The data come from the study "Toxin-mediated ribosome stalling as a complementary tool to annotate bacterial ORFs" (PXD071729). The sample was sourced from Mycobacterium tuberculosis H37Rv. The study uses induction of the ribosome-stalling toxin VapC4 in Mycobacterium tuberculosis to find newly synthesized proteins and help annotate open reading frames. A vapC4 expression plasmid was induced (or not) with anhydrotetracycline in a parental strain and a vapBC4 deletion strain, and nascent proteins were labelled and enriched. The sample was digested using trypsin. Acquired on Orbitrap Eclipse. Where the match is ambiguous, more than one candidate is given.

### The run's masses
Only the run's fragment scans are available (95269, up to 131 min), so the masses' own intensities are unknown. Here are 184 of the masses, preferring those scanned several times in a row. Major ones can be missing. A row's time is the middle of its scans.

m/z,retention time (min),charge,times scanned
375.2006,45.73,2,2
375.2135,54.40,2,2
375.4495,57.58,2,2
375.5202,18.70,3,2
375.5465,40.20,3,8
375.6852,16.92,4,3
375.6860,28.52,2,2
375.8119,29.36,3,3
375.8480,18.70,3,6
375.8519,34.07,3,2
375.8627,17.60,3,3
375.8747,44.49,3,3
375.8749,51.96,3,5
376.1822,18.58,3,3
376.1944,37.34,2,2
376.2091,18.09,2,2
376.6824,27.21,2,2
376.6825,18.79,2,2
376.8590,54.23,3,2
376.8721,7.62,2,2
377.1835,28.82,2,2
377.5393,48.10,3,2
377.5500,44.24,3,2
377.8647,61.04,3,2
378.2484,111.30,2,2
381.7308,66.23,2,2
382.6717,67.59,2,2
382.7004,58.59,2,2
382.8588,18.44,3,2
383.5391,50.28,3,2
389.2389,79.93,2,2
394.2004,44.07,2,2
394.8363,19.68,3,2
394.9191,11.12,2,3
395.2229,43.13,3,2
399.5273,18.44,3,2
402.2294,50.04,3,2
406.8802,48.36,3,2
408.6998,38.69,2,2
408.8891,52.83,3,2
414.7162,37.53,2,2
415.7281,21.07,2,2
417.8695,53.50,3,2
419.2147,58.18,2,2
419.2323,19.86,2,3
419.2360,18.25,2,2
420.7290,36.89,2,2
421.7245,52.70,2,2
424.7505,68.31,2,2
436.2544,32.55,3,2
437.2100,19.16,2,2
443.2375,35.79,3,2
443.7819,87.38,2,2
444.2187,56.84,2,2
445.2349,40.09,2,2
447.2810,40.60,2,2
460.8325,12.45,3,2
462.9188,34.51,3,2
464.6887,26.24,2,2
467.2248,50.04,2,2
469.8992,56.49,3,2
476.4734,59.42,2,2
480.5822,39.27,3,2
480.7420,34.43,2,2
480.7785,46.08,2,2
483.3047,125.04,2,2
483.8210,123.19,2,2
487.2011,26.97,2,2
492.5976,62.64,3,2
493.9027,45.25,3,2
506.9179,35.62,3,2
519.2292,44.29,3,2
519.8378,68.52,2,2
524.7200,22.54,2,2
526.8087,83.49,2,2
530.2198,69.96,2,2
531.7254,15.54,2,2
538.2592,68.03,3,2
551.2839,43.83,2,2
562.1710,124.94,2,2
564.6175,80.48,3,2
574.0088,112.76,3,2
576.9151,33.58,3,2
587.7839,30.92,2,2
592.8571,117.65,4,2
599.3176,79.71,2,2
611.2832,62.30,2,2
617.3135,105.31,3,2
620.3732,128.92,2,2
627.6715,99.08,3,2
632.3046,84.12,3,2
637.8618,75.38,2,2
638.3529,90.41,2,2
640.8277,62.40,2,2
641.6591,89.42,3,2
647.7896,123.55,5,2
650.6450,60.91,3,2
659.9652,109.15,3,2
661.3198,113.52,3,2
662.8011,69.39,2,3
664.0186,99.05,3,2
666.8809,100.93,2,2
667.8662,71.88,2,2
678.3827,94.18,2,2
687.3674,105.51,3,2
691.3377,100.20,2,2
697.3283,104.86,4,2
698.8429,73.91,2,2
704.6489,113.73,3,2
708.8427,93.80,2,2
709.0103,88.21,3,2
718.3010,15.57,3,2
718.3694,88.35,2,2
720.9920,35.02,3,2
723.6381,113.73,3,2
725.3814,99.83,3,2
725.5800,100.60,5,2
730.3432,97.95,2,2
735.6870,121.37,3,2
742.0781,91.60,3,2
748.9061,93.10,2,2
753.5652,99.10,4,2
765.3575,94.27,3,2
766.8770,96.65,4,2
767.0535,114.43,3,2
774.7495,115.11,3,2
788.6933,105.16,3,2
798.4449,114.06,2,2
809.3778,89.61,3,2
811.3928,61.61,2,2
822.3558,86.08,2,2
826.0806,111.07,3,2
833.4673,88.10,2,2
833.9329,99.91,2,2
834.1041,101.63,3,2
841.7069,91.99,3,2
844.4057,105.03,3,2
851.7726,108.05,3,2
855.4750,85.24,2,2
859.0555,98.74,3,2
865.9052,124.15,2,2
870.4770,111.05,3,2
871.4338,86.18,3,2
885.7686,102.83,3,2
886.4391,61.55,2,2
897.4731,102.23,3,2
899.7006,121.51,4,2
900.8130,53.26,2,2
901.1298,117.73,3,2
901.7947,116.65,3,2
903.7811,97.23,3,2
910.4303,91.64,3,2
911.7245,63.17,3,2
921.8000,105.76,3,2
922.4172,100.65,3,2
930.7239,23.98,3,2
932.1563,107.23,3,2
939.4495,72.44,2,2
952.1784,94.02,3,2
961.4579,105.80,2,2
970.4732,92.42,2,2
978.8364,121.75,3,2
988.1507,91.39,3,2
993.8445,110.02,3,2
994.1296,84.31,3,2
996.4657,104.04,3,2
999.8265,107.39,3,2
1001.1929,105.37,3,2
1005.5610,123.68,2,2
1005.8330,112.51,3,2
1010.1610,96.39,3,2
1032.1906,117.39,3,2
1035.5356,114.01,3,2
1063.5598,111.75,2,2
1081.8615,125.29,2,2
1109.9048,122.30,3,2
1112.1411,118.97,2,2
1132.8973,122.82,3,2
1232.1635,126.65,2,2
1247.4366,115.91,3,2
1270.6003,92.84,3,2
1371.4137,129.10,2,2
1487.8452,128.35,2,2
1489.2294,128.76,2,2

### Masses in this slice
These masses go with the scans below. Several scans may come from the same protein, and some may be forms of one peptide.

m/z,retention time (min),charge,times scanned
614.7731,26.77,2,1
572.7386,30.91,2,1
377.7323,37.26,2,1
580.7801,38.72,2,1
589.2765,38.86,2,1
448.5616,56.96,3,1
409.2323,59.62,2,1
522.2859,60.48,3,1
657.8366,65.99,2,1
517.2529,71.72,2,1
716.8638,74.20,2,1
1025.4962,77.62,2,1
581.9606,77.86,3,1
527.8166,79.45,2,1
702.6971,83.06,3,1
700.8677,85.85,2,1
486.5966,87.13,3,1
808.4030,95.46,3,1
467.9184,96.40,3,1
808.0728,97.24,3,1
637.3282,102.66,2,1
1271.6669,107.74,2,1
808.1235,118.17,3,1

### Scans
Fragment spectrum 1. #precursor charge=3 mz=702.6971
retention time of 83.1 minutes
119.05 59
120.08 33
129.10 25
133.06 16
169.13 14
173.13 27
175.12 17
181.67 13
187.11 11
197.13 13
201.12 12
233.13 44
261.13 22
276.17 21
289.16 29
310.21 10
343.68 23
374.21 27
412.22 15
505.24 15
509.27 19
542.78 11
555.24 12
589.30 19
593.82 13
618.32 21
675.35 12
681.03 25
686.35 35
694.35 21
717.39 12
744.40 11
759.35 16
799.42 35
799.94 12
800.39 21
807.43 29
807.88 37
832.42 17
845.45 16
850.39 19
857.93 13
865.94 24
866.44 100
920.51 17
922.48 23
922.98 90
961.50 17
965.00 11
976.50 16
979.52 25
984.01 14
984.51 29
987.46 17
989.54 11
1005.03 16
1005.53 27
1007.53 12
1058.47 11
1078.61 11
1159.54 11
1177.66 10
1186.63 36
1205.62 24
Potential peptides: {"LVTEHQVLSAVENPPTDTR": "99%"}
Annotated peaks: 175.12 (y1 +R), 276.17 (y2 +T), 589.30 (y5 +PTD), 686.35 (y6 +P), 343.68 (y6²⁺), 800.39 (y7 +N), 832.42 (y15²⁺), 807.43 (b7), 920.51 (b8 +L), 1078.61 (b10 +SA), 1177.66 (b11 +V), 989.54 (b9-H2O), 799.42 (b15-NH3²⁺)
Likely co-fragmented peptide: M(+15.99)LISQRPTLSEDVLTDNR, charge 3, m/z 702.03; its peaks: 261.13 (b2), 289.16 (y2), 374.21 (b3), 505.24 (y4), 618.32 (y5), 717.39 (y6)

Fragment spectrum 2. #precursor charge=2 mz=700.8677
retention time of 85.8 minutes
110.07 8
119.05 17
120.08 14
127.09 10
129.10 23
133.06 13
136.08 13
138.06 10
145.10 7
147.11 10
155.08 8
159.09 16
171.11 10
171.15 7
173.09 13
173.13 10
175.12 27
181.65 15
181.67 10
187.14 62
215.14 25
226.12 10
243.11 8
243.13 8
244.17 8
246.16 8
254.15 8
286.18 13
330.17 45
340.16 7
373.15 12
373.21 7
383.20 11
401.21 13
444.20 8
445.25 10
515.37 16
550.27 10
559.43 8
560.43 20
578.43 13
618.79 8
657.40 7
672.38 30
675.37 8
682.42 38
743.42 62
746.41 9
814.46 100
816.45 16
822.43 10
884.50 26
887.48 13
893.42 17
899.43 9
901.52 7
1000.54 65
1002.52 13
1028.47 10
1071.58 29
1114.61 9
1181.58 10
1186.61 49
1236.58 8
Potential peptides: {"TLDAWAANLQAAR": "99%"}
Annotated peaks: 175.12 (y1 +R), 246.16 (y2 +A), 445.25 (y4 +QA), 672.38 (y6 +NL), 743.42 (y7 +A), 814.46 (y8 +A), 1000.54 (y9 +W), 1071.58 (y10 +A), 1186.61 (y11 +D), 215.14 (b2 +TL), 330.17 (b3 +D), 401.21 (b4 +A), 383.20 (b4-H2O), 187.14 (a2), 373.15 (DAW internal), 159.09 (imm. W)

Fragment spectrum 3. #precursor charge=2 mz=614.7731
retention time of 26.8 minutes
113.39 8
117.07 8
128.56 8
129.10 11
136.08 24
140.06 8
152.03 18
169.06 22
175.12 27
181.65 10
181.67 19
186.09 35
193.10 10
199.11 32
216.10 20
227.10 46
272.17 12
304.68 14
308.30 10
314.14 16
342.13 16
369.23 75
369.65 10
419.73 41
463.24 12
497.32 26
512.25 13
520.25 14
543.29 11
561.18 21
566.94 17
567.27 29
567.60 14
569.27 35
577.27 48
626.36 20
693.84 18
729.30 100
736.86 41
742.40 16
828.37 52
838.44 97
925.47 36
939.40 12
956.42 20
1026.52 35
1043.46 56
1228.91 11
Potential peptides: {"GQSQVC(+57.02)GSSYR": "99%"}
Annotated peaks: 175.12 (y1 +R), 512.25 (y4 +SSY), 569.27 (y5 +G), 729.30 (y6 +C(+57.02)), 828.37 (y7 +V), 956.42 (y8 +Q), 1043.46 (y9 +S), 186.09 (b2 +GQ), 939.40 (y8-NH3), 577.27 (y10-H2O²⁺), 169.06 (b2-NH3), 136.08 (imm. Y)
Likely co-fragmented peptide: GSPESSGSQTSPDEKPPR, charge 3, m/z 614.95; its peaks: 272.17 (y2), 369.23 (y3), 497.32 (y4), 626.36 (y5), 838.44 (y7)

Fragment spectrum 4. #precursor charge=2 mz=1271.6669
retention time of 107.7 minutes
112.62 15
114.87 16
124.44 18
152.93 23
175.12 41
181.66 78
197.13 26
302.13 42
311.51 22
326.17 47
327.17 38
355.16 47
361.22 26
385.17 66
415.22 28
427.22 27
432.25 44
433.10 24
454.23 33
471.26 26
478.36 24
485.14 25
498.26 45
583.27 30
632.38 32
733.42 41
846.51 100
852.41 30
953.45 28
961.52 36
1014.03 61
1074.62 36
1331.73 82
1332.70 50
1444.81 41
Potential peptides: {"ITEATPGAEVELQELDLTSLASVR": "99%"}
Annotated peaks: 175.12 (y1 +R), 361.22 (y3 +SV), 432.25 (y4 +A), 632.38 (y6 +SL), 733.42 (y7 +T), 846.51 (y8 +L), 961.52 (y9 +D), 1074.62 (y10 +L), 1331.73 (y12 +QE), 1444.81 (y13 +L), 1014.03 (y19²⁺), 415.22 (b4), 197.13 (b2-H2O), 326.17 (b3-H2O), 498.26 (b5-H2O), 852.41 (b9-H2O), 302.13 (TEA internal), 327.17 (ATPG internal), 355.16 (PGAE internal), 454.23 (PGAEV internal), 583.27 (PGAEVE internal)

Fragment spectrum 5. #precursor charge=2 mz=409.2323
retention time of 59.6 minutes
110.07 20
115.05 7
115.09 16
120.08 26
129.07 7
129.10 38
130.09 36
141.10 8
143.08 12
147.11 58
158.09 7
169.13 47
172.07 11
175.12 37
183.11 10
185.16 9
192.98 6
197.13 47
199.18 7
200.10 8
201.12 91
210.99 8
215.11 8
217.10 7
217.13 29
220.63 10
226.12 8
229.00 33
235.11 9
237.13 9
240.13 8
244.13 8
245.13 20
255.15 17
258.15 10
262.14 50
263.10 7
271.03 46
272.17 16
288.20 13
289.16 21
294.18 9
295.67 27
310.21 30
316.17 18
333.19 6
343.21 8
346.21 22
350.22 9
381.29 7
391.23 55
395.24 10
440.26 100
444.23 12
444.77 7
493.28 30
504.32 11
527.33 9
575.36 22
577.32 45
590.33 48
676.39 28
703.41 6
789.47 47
Potential peptides: {"GGGAALPFK": "99%"}
Annotated peaks: 147.11 (y1 +K), 294.18 (y2 +F), 391.23 (y3 +P), 504.32 (y4 +L), 575.36 (y5 +A), 703.41 (y7 +GA), 115.05 (b2 +GG), 172.07 (b3 +G), 129.10 (y1-H2O), 130.09 (y1-NH3), 120.08 (imm. F)
Likely co-fragmented peptide: AAVPVLVHPAPR, charge 3, m/z 409.58; its peaks: 143.08 (b2), 175.12 (y1), 272.17 (y2), 343.21 (y3), 440.26 (y4), 577.32 (y5), 676.39 (y6), 789.47 (y7)

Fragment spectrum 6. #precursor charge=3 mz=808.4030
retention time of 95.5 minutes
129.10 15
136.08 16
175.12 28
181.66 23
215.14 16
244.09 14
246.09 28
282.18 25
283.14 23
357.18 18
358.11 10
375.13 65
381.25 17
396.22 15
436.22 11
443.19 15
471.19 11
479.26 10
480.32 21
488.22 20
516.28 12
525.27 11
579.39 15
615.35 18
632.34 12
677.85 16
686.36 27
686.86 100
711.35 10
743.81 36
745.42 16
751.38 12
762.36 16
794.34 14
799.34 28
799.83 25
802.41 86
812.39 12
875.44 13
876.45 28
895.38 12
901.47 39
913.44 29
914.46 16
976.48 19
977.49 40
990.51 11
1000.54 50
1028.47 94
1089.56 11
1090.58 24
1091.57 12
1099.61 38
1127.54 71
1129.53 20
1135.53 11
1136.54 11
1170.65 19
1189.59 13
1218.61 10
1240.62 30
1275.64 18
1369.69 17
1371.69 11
Potential peptides: {"SAGPPPVVDADEVGAANMILTN(+0.98)GAR": "80%", "something else": "20%"}
Annotated peaks: 175.12 (y1 +R), 632.34 (y6), 745.42 (y7 +I), 876.45 (y8 +M), 990.51 (y9 +N), 1189.59 (y12 +GAA), 802.41 (y16²⁺), 1135.53 (b12), 1136.54 (b12 13C)

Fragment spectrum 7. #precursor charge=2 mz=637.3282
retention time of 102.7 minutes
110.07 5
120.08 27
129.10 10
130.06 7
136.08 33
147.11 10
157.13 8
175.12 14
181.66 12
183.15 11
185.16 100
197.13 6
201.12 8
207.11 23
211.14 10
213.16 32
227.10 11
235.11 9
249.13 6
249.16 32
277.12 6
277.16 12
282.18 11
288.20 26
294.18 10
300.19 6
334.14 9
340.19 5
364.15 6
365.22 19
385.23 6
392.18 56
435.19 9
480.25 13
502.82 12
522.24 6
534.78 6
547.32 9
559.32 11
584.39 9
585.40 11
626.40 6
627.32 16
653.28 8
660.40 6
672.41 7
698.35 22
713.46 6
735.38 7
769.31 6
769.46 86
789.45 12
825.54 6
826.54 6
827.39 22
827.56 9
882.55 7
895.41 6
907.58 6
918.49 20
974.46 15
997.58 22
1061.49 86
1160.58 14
Potential peptides: {"IVSFEAFDAFK": "99%"}
Annotated peaks: 147.11 (y1 +K), 294.18 (y2 +F), 365.22 (y3 +A), 480.25 (y4 +D), 627.32 (y5 +F), 698.35 (y6 +A), 827.39 (y7 +E), 974.46 (y8 +F), 1061.49 (y9 +S), 213.16 (b2 +IV), 300.19 (b3 +S), 129.10 (y1-H2O), 277.16 (y2-NH3), 522.24 (y9-H2O²⁺), 282.18 (b3-H2O), 185.16 (a2), 207.11 (SF-CO internal), 235.11 (SF internal), 334.14 (AFD internal), 364.15 (SFE internal), 435.19 (SFEA internal), 120.08 (imm. F)
Likely co-fragmented peptide: LYDLPIVGDIR, charge 2, m/z 637.36; its peaks: 175.12 (y1), 288.20 (y2), 392.18 (b3), 559.32 (y5), 672.41 (y6), 769.46 (y7), 882.55 (y8)

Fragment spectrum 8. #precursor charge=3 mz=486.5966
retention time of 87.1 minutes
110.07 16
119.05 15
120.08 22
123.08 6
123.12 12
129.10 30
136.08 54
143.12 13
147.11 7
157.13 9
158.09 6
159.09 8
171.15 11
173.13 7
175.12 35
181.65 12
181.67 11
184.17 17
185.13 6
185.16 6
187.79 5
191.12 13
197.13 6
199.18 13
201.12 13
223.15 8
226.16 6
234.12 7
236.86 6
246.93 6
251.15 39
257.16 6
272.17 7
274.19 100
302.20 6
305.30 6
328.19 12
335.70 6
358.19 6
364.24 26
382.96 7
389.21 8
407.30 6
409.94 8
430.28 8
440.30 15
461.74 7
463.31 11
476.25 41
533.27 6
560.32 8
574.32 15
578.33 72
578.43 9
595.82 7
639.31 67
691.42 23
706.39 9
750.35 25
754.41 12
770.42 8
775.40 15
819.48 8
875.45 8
Potential peptides: {"LHLVDLQYSDVR": "99%"}
Annotated peaks: 175.12 (y1 +R), 274.19 (y2 +V), 389.21 (y3 +D), 476.25 (y4 +S), 639.31 (y5 +Y), 251.15 (b2 +LH), 364.24 (b3 +L), 463.31 (b4 +V), 578.33 (b5 +D), 691.42 (b6 +L), 819.48 (b7 +Q), 158.09 (y1-NH3), 257.16 (y2-NH3), 750.35 (y6-NH3), 560.32 (b5-H2O), 223.15 (a2), 328.19 (LVD internal), 110.07 (imm. H), 136.08 (imm. Y)

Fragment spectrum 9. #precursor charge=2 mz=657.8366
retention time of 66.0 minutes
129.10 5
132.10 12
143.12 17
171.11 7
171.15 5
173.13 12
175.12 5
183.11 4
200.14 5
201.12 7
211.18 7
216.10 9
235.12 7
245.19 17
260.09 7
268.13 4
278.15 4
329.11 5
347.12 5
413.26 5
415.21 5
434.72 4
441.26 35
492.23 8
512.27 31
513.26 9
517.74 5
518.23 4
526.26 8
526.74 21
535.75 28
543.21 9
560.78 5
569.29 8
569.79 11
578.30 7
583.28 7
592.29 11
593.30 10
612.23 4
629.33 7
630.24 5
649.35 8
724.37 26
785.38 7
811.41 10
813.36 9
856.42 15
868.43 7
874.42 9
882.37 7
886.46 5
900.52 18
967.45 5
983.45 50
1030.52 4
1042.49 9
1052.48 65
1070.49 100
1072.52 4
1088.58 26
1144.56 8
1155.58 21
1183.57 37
Potential peptides: {"GLNRPGESGDSLI": "99%"}
Annotated peaks: 132.10 (y1 +I), 245.19 (y2 +L), 874.42 (y9), 1030.52 (y10 +R), 1144.56 (y11 +N), 629.33 (y12²⁺ +L), 171.11 (b2 +GL), 441.26 (b4 +NR), 724.37 (b7 +PGE), 811.41 (b8 +S), 868.43 (b9 +G), 434.72 (b9²⁺), 983.45 (b10 +D), 492.23 (b10²⁺), 1070.49 (b11 +S), 535.75 (b11²⁺), 1183.57 (b12 +L), 592.29 (b12²⁺), 268.13 (b3-NH3), 1052.48 (b11-H2O), 526.74 (b11-H2O²⁺), 583.28 (b12-H2O²⁺), 143.12 (a2), 413.26 (a4), 1042.49 (a11), 1155.58 (a12), 173.13 (SL-CO internal), 183.11 (SL-H2O internal), 201.12 (SL internal), 260.09 (SGD internal), 347.12 (SGDS internal), 543.21 (PGESGD internal)

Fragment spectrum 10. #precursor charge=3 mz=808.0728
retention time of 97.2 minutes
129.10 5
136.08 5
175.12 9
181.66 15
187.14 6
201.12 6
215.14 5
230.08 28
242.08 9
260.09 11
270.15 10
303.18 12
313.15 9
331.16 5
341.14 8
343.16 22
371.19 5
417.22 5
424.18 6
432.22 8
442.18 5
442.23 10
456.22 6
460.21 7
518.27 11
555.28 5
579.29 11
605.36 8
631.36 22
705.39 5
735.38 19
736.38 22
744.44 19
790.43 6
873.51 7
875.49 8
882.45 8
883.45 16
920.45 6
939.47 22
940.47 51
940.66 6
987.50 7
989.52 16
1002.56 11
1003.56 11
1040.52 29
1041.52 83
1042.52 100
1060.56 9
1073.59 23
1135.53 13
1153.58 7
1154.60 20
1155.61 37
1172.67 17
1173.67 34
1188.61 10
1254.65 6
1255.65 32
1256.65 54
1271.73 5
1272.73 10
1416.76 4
Potential peptides: {"SAGPPPVVDADEVGAANMILTNGAR": "90%"}
Annotated peaks: 175.12 (y1 +R), 303.18 (y3 +GA), 417.22 (y4 +N), 518.27 (y5 +T), 631.36 (y6 +L), 744.44 (y7 +I), 989.52 (y9 +NM), 1060.56 (y10 +A), 1188.61 (y12 +GA), 313.15 (b4), 705.39 (b8), 1135.53 (b12)
Likely co-fragmented peptide: GDSVTITGFGVFEQR, charge 2, m/z 806.90; its peaks: 260.09 (b3), 432.22 (y3), 460.21 (b5), 579.29 (y4), 735.38 (y6), 882.45 (y7), 939.47 (y8), 1040.52 (y9), 1254.65 (y11)

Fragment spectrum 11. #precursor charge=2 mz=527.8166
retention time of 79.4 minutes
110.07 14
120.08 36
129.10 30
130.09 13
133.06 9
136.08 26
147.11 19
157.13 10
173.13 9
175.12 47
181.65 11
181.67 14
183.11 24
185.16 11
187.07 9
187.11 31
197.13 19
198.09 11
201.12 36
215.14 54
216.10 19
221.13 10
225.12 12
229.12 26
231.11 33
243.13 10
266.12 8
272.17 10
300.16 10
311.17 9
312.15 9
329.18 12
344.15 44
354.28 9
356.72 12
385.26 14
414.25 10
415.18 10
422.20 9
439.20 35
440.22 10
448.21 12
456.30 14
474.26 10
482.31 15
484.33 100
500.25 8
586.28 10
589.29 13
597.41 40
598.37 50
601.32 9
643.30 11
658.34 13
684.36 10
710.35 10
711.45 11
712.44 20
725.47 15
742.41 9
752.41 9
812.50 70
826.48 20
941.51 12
Potential peptides: {"ELSQLPVLR": "99%"}
Annotated peaks: 175.12 (y1 +R), 484.33 (y4 +PVL), 597.41 (y5 +L), 725.47 (y6 +Q), 812.50 (y7 +S), 243.13 (b2 +EL), 225.12 (b2-H2O), 312.15 (b3-H2O), 440.22 (b4-H2O), 215.14 (a2), 311.17 (LSQ-H2O internal), 329.18 (LSQ internal)

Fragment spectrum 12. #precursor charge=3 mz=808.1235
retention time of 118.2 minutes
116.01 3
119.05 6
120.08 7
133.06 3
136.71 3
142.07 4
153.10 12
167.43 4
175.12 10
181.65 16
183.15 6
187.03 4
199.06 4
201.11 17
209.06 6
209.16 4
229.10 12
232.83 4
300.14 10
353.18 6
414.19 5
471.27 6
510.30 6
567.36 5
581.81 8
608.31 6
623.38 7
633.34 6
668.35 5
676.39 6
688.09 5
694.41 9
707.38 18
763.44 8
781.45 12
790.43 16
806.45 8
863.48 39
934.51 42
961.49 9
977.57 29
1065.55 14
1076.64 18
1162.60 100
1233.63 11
Potential peptides: {"IGPIELASPVVLAPMAGVTNVAFR": "99%"}
Annotated peaks: 175.12 (y1 +R), 707.38 (y6), 806.45 (y7 +V), 863.48 (y8 +G), 934.51 (y9 +A), 1065.55 (y10 +M), 1162.60 (y11 +P), 581.81 (y11²⁺), 1233.63 (y12 +A), 510.30 (b5), 623.38 (b6 +L), 694.41 (b7 +A), 781.45 (b8 +S), 977.57 (b10 +PV), 1076.64 (b11 +V), 608.31 (y12-H2O²⁺), 153.10 (b2-H2O), 763.44 (b8-H2O), 201.11 (PM-CO internal), 229.10 (PM internal), 300.14 (APM internal), 120.08 (imm. F)

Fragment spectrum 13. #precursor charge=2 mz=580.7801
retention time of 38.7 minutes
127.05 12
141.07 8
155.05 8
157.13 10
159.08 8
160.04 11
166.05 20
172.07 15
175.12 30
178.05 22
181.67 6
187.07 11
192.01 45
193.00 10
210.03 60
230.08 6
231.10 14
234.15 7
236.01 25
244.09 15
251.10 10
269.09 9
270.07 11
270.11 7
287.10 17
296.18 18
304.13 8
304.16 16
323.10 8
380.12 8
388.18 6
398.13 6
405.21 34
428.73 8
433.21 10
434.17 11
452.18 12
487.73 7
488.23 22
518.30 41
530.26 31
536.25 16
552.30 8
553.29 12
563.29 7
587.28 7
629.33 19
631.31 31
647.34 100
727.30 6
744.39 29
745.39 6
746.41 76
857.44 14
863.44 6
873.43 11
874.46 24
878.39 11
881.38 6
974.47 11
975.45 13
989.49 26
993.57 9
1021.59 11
Potential peptides: {"GNDQVEITER": "99%"}
Annotated peaks: 175.12 (y1 +R), 304.16 (y2 +E), 405.21 (y3 +T), 518.30 (y4 +I), 647.34 (y5 +E), 746.41 (y6 +V), 874.46 (y7 +Q), 989.49 (y8 +D), 172.07 (b2 +GN), 287.10 (b3 +D), 388.18 (y3-NH3), 629.33 (y5-H2O), 857.44 (y7-NH3), 428.73 (y7-H2O²⁺), 155.05 (b2-NH3), 269.09 (b3-H2O), 270.07 (b3-NH3), 398.13 (b4-NH3), 230.08 (ND internal), 231.10 (TE internal), 244.09 (DQ internal)

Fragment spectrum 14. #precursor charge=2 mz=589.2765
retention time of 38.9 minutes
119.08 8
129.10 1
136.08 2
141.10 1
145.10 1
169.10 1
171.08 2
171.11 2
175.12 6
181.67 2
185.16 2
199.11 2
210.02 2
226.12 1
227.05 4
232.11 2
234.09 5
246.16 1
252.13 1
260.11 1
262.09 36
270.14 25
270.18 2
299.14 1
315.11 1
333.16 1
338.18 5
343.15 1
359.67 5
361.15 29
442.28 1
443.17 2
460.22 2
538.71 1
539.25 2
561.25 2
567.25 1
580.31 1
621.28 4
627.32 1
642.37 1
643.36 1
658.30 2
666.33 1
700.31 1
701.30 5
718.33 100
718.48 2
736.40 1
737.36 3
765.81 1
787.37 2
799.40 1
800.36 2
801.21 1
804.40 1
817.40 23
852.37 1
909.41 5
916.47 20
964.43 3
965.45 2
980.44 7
Potential peptides: {"TC(+57.02)VVPGC(+57.02)GATR": "99%"}
Annotated peaks: 175.12 (y1 +R), 621.28 (y6), 718.33 (y7 +P), 359.67 (y7²⁺), 817.40 (y8 +V), 916.47 (y9 +V), 262.09 (b2 +TC(+57.02)), 361.15 (b3 +V), 460.22 (b4 +V), 700.31 (y7-H2O), 701.30 (y7-NH3), 800.36 (y8-NH3), 343.15 (b3-H2O), 234.09 (a2), 333.16 (a3), 232.11 (C(+57.02)V-CO internal), 260.11 (C(+57.02)V internal), 315.11 (PGC(+57.02) internal), 443.17 (PGC(+57.02)GA internal)
Likely co-fragmented peptide: TPAGDAVNDYR, charge 2, m/z 589.78; its peaks: 199.11 (b2), 270.14 (b3), 338.18 (y2), 567.25 (y4), 737.36 (y6), 909.41 (y8), 980.44 (y9)

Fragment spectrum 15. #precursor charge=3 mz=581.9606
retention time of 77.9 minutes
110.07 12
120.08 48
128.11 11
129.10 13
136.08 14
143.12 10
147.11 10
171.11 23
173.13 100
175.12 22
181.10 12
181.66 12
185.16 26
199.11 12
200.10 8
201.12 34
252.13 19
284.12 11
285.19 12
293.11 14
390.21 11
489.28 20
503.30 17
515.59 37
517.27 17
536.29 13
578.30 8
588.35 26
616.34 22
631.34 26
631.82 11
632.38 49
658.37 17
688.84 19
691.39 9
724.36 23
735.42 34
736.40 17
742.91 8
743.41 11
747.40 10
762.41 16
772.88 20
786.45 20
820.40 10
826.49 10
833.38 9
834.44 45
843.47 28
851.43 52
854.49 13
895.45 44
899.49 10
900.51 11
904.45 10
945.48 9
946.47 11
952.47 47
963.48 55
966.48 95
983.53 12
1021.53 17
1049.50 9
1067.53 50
Potential peptides: {"VGIGPSGDEPGFQLSQR": "90%"}
Annotated peaks: 175.12 (y1 +R), 390.21 (y3 +SQ), 503.30 (y4 +L), 631.34 (y5 +Q), 129.10 (a2), 120.08 (imm. F)
Likely co-fragmented peptide: DGFGGIVEGVGR, charge 2, m/z 581.80; its peaks: 517.27 (y5), 616.34 (y6), 786.45 (y8), 843.47 (y9)

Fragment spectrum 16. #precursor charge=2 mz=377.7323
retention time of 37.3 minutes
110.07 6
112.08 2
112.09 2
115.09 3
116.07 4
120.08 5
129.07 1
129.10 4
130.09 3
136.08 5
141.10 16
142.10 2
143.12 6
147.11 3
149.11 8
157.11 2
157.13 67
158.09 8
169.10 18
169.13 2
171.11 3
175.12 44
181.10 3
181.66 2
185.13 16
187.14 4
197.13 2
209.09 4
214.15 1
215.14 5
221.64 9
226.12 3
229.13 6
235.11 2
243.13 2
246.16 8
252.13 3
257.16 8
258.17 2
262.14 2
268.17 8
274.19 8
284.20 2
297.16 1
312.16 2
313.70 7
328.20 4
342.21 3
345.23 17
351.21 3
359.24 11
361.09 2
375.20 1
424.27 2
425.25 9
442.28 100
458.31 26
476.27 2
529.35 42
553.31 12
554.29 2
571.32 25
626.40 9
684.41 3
Potential peptides: {"GAPAVIAR": "99%"}
Annotated peaks: 175.12 (y1 +R), 246.16 (y2 +A), 359.24 (y3 +I), 458.31 (y4 +V), 529.35 (y5 +A), 626.40 (y6 +P), 313.70 (y6²⁺), 129.07 (b2 +GA), 226.12 (b3 +P), 297.16 (b4 +A), 157.11 (y1-H2O), 158.09 (y1-NH3), 229.13 (y2-NH3), 342.21 (y3-NH3), 268.17 (PAV internal), 284.20 (AVI internal), 112.09 (imm. R-NH3)

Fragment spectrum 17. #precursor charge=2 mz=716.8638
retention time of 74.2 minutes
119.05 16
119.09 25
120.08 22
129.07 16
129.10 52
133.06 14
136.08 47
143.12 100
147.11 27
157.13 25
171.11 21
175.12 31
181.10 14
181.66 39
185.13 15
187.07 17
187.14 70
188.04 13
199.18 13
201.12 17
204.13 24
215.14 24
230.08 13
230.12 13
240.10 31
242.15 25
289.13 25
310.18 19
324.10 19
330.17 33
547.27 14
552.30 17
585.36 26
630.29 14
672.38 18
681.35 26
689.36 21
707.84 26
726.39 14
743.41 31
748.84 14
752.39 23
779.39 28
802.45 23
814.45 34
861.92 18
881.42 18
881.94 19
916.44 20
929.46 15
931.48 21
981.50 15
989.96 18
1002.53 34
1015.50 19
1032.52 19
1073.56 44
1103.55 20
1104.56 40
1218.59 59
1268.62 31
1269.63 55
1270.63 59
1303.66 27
Relative to scan 2, the neutral mass is about 31.99 Da heavier. The peaks in common include scan 2's b2, b3, y1, y6, y7 and y8. Moved by the same mass: that scan's y9 to 1032.52, y10 to 1103.55, y11 to 1218.59.
Potential peptides: {"TLDAW(+31.99)AANLQAAR": "90%"}
Annotated peaks: 175.12 (y1 +R), 672.38 (y6), 743.41 (y7 +A), 814.45 (y8 +A), 1032.52 (y9 +W(+31.99)), 1103.55 (y10 +A), 1218.59 (y11 +D), 215.14 (b2 +TL), 330.17 (b3 +D), 726.39 (y7-NH3), 1015.50 (y9-NH3), 187.14 (a2)

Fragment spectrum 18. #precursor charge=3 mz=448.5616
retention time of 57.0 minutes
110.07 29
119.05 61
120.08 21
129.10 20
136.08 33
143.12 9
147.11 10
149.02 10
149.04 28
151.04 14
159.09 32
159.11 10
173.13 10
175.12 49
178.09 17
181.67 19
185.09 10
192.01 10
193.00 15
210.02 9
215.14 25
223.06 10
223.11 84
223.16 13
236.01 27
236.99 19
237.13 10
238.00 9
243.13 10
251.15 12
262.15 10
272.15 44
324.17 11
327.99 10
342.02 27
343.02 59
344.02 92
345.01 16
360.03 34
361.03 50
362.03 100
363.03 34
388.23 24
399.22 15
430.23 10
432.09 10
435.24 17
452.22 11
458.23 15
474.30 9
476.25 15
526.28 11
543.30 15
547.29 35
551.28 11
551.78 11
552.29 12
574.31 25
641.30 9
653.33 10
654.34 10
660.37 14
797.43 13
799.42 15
Potential peptides: {"IESVWADPDRR": "90%"}
Annotated peaks: 175.12 (y1 +R), 543.30 (y4 +PDR), 272.15 (y4²⁺), 458.23 (y7²⁺ +WAD), 551.28 (y9²⁺ +SV), 243.13 (b2 +IE), 526.28 (y4-NH3), 641.30 (y5-NH3), 215.14 (a2), 159.09 (imm. W), 551.78 (y9²⁺ 13C), 552.29 (y9²⁺ 13C2)

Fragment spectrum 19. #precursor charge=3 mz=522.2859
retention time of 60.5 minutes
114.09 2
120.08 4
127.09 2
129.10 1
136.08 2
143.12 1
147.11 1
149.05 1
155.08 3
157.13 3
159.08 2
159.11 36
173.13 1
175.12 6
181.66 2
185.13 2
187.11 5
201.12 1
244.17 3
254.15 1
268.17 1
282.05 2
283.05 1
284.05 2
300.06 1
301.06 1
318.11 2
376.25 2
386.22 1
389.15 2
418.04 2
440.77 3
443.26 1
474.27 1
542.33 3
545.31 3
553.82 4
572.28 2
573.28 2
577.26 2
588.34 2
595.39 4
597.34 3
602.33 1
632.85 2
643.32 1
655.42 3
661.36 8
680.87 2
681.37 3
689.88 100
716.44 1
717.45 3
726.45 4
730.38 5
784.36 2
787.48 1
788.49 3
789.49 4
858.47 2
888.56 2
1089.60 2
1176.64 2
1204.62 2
Potential peptides: {"SVGGASPEERPPLLR": "99%"}
Annotated peaks: 175.12 (y1 +R), 595.39 (y5), 376.25 (y6²⁺ +R), 440.77 (y7²⁺ +E), 553.82 (y9²⁺ +PE), 597.34 (y10²⁺ +S), 632.85 (y11²⁺ +A), 661.36 (y12²⁺ +G), 689.88 (y13²⁺ +G), 187.11 (b2 +SV), 1089.60 (y9-NH3), 545.31 (y9-NH3²⁺), 1176.64 (y10-NH3), 680.87 (y13-H2O²⁺), 681.37 (y13-NH3²⁺), 159.11 (a2), 159.08 (AS internal)

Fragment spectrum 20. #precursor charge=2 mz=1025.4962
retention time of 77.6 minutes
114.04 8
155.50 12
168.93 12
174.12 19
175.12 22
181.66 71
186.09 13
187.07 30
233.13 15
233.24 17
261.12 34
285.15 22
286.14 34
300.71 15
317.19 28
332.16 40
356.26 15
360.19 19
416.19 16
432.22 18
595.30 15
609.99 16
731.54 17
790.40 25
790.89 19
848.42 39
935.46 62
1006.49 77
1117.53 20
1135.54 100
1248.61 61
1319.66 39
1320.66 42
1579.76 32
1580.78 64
Potential peptides: {"GEVGQPYAIEASGPVYDAAR": "99%"}
Annotated peaks: 175.12 (y1 +R), 317.19 (y3 +AA), 432.22 (y4 +D), 848.42 (y8), 935.46 (y9 +S), 1006.49 (y10 +A), 1135.54 (y11 +E), 1248.61 (y12 +I), 1319.66 (y13 +A), 1579.76 (y15 +PY), 790.40 (y15²⁺), 187.07 (b2 +GE), 286.14 (b3 +V), 1117.53 (y11-H2O), 186.09 (GQ internal), 233.13 (PY-CO internal), 261.12 (PY internal), 285.15 (VGQ internal), 332.16 (PYA internal), 360.19 (PVY internal), 1320.66 (y13 13C)

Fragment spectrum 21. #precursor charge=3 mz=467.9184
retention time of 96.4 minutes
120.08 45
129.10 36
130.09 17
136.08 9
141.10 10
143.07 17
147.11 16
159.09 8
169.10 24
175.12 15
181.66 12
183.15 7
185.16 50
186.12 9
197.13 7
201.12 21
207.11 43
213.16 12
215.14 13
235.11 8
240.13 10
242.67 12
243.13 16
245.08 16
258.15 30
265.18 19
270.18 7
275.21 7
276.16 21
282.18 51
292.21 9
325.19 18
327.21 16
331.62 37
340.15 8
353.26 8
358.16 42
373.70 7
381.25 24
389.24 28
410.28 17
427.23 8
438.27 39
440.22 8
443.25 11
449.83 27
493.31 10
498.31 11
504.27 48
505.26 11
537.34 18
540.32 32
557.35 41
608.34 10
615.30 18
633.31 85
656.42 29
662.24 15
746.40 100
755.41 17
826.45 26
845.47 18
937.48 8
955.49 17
Compared with scan 7, this peptide measures about 128.09 Da heavier. Recurring here: scan 7's b2 and y1. Shifted by that mass: that scan's y3 to 493.31 (y4 here), y4 to 608.34 (y5 here), y5 to 755.41 (y6 here), y6 to 826.45 (y7 here), y7 to 955.49 (y8 here).
Potential peptides: {"IVSFEAFDAFKK": "99%"}
Annotated peaks: 147.11 (y1 +K), 275.21 (y2 +K), 493.31 (y4 +AF), 608.34 (y5 +D), 755.41 (y6 +F), 826.45 (y7 +A), 955.49 (y8 +E), 213.16 (b2 +IV), 129.10 (y1-H2O), 130.09 (y1-NH3), 937.48 (y8-H2O), 282.18 (b3-H2O), 185.16 (a2), 120.08 (imm. F)
Likely co-fragmented peptide: FKPALVLEDIEK, charge 3, m/z 467.94; its peaks: 276.16 (y2), 389.24 (y3), 504.27 (y4), 557.35 (b5), 633.31 (y5), 656.42 (b6), 746.40 (y6), 845.47 (y7)

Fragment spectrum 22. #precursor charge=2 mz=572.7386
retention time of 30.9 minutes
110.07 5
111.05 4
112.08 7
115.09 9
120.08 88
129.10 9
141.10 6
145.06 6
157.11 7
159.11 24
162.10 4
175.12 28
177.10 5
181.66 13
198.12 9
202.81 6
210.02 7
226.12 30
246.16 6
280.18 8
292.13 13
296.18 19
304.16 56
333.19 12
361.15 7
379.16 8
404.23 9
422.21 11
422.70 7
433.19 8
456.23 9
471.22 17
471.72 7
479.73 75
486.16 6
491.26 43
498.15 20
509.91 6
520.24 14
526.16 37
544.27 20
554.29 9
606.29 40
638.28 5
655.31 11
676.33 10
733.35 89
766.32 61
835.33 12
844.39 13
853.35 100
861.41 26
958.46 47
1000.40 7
Potential peptides: {"SGFSC(+57.02)DSASAR": "99%"}
Annotated peaks: 175.12 (y1 +R), 246.16 (y2 +A), 333.19 (y3 +S), 404.23 (y4 +A), 491.26 (y5 +S), 606.29 (y6 +D), 766.32 (y7 +C(+57.02)), 853.35 (y8 +S), 145.06 (b2 +SG), 292.13 (b3 +F), 379.16 (b4 +S), 157.11 (y1-H2O), 835.33 (y8-H2O), 361.15 (b4-H2O), 120.08 (imm. F)

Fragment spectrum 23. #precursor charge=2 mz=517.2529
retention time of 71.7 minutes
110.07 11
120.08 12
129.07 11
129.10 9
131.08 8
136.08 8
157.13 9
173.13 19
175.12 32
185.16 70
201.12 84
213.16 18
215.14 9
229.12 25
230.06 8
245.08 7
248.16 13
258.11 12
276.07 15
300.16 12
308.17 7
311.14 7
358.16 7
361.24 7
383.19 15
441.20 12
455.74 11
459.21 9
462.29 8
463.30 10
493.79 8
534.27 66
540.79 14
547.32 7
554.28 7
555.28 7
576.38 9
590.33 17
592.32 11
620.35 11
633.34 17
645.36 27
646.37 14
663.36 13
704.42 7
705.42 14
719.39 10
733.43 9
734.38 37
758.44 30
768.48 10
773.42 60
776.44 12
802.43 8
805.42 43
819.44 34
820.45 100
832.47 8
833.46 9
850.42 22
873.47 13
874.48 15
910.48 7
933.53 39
Potential peptides: {"C(+57.02)DLEELVR": "90%"}
Annotated peaks: 175.12 (y1 +R), 645.36 (y5), 758.44 (y6 +L), 873.47 (y7 +D), 276.07 (b2 +C(+57.02)D)
Likely co-fragmented peptide: VLDELTLTK, charge 2, m/z 516.30; its peaks: 213.16 (b2), 248.16 (y2), 361.24 (y3), 462.29 (y4), 704.42 (y6), 819.44 (y7)

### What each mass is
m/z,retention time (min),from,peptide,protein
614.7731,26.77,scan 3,GQSQVC(+57.02)GSSYR,bluB
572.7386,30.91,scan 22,SGFSC(+57.02)DSASAR,Peptidase M20 dimerisation domain-containing protein (I6X4J0)
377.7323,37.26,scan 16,GAPAVIAR,Peptidase M20 dimerisation domain-containing protein (I6X4J0)
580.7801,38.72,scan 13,GNDQVEITER,vapB40
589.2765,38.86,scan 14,TC(+57.02)VVPGC(+57.02)GATR,HNH nuclease domain-containing protein (O06798)
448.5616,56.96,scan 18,IESVWADPDRR,Peptidase M20 dimerisation domain-containing protein (I6X4J0)
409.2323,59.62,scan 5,GGGAALPFK,dus
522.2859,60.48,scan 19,SVGGASPEERPPLLR,serS
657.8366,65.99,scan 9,GLNRPGESGDSLI,HNH nuclease domain-containing protein (O06798)
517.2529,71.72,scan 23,C(+57.02)DLEELVR,Peptidase M20 dimerisation domain-containing protein (I6X4J0)
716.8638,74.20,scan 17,TLDAW(+31.99)AANLQAAR,mmaA1
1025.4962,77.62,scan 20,GEVGQPYAIEASGPVYDAAR,Peptidase M20 dimerisation domain-containing protein (I6X4J0)
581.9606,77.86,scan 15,VGIGPSGDEPGFQLSQR,dop
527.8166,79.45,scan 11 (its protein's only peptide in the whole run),ELSQLPVLR,Antitermination protein NusB (P95021) (rests on one peptide)
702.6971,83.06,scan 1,LVTEHQVLSAVENPPTDTR,dop
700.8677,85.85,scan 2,TLDAWAANLQAAR,mmaA1
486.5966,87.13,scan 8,LHLVDLQYSDVR,dop
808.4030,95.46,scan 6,SAGPPPVVDADEVGAANMILTN(+0.98)GAR (uncertain),"dop, if the peptide is right"
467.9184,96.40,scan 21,IVSFEAFDAFKK,mmaA1
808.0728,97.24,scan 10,SAGPPPVVDADEVGAANMILTNGAR,dop
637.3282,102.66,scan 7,IVSFEAFDAFK,mmaA1
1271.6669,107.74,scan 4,ITEATPGAEVELQELDLTSLASVR,Probable oxidoreductase (O53613)
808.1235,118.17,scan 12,IGPIELASPVVLAPMAGVTNVAFR,dus

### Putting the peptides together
- Scans 1, 8, 10 and 15: 4 peptides of Pup deamidase/depupylase (dop, P9WNU9). These scans cover residues 67-91, 190-206, 388-399 and 417-435 of its 505 residues. Scan 6 may belong here too.
- Scans 2, 7, 17 and 21: 3 peptides of Mycolic acid methyltransferase MmaA1 (mmaA1, P9WPB1). These scans cover residues 132-143 and 234-246 of its 286 residues.
- Scans 5 and 12: 2 peptides of Probable tRNA-dihydrouridine synthase (dus, P9WNS7). These scans cover residues 15-38 and 129-137 of its 389 residues.
- Scans 9 and 14: 2 peptides of HNH nuclease domain-containing protein (Rv1765c, O06798). These scans cover residues 308-318 and 353-365 of its 365 residues.
- Scans 16, 18, 20, 22 and 23: 5 peptides of Peptidase M20 dimerisation domain-containing protein (Rv2522c, I6X4J0). These scans cover residues 12-22, 37-55, 84-91 and 368-387 of its 470 residues.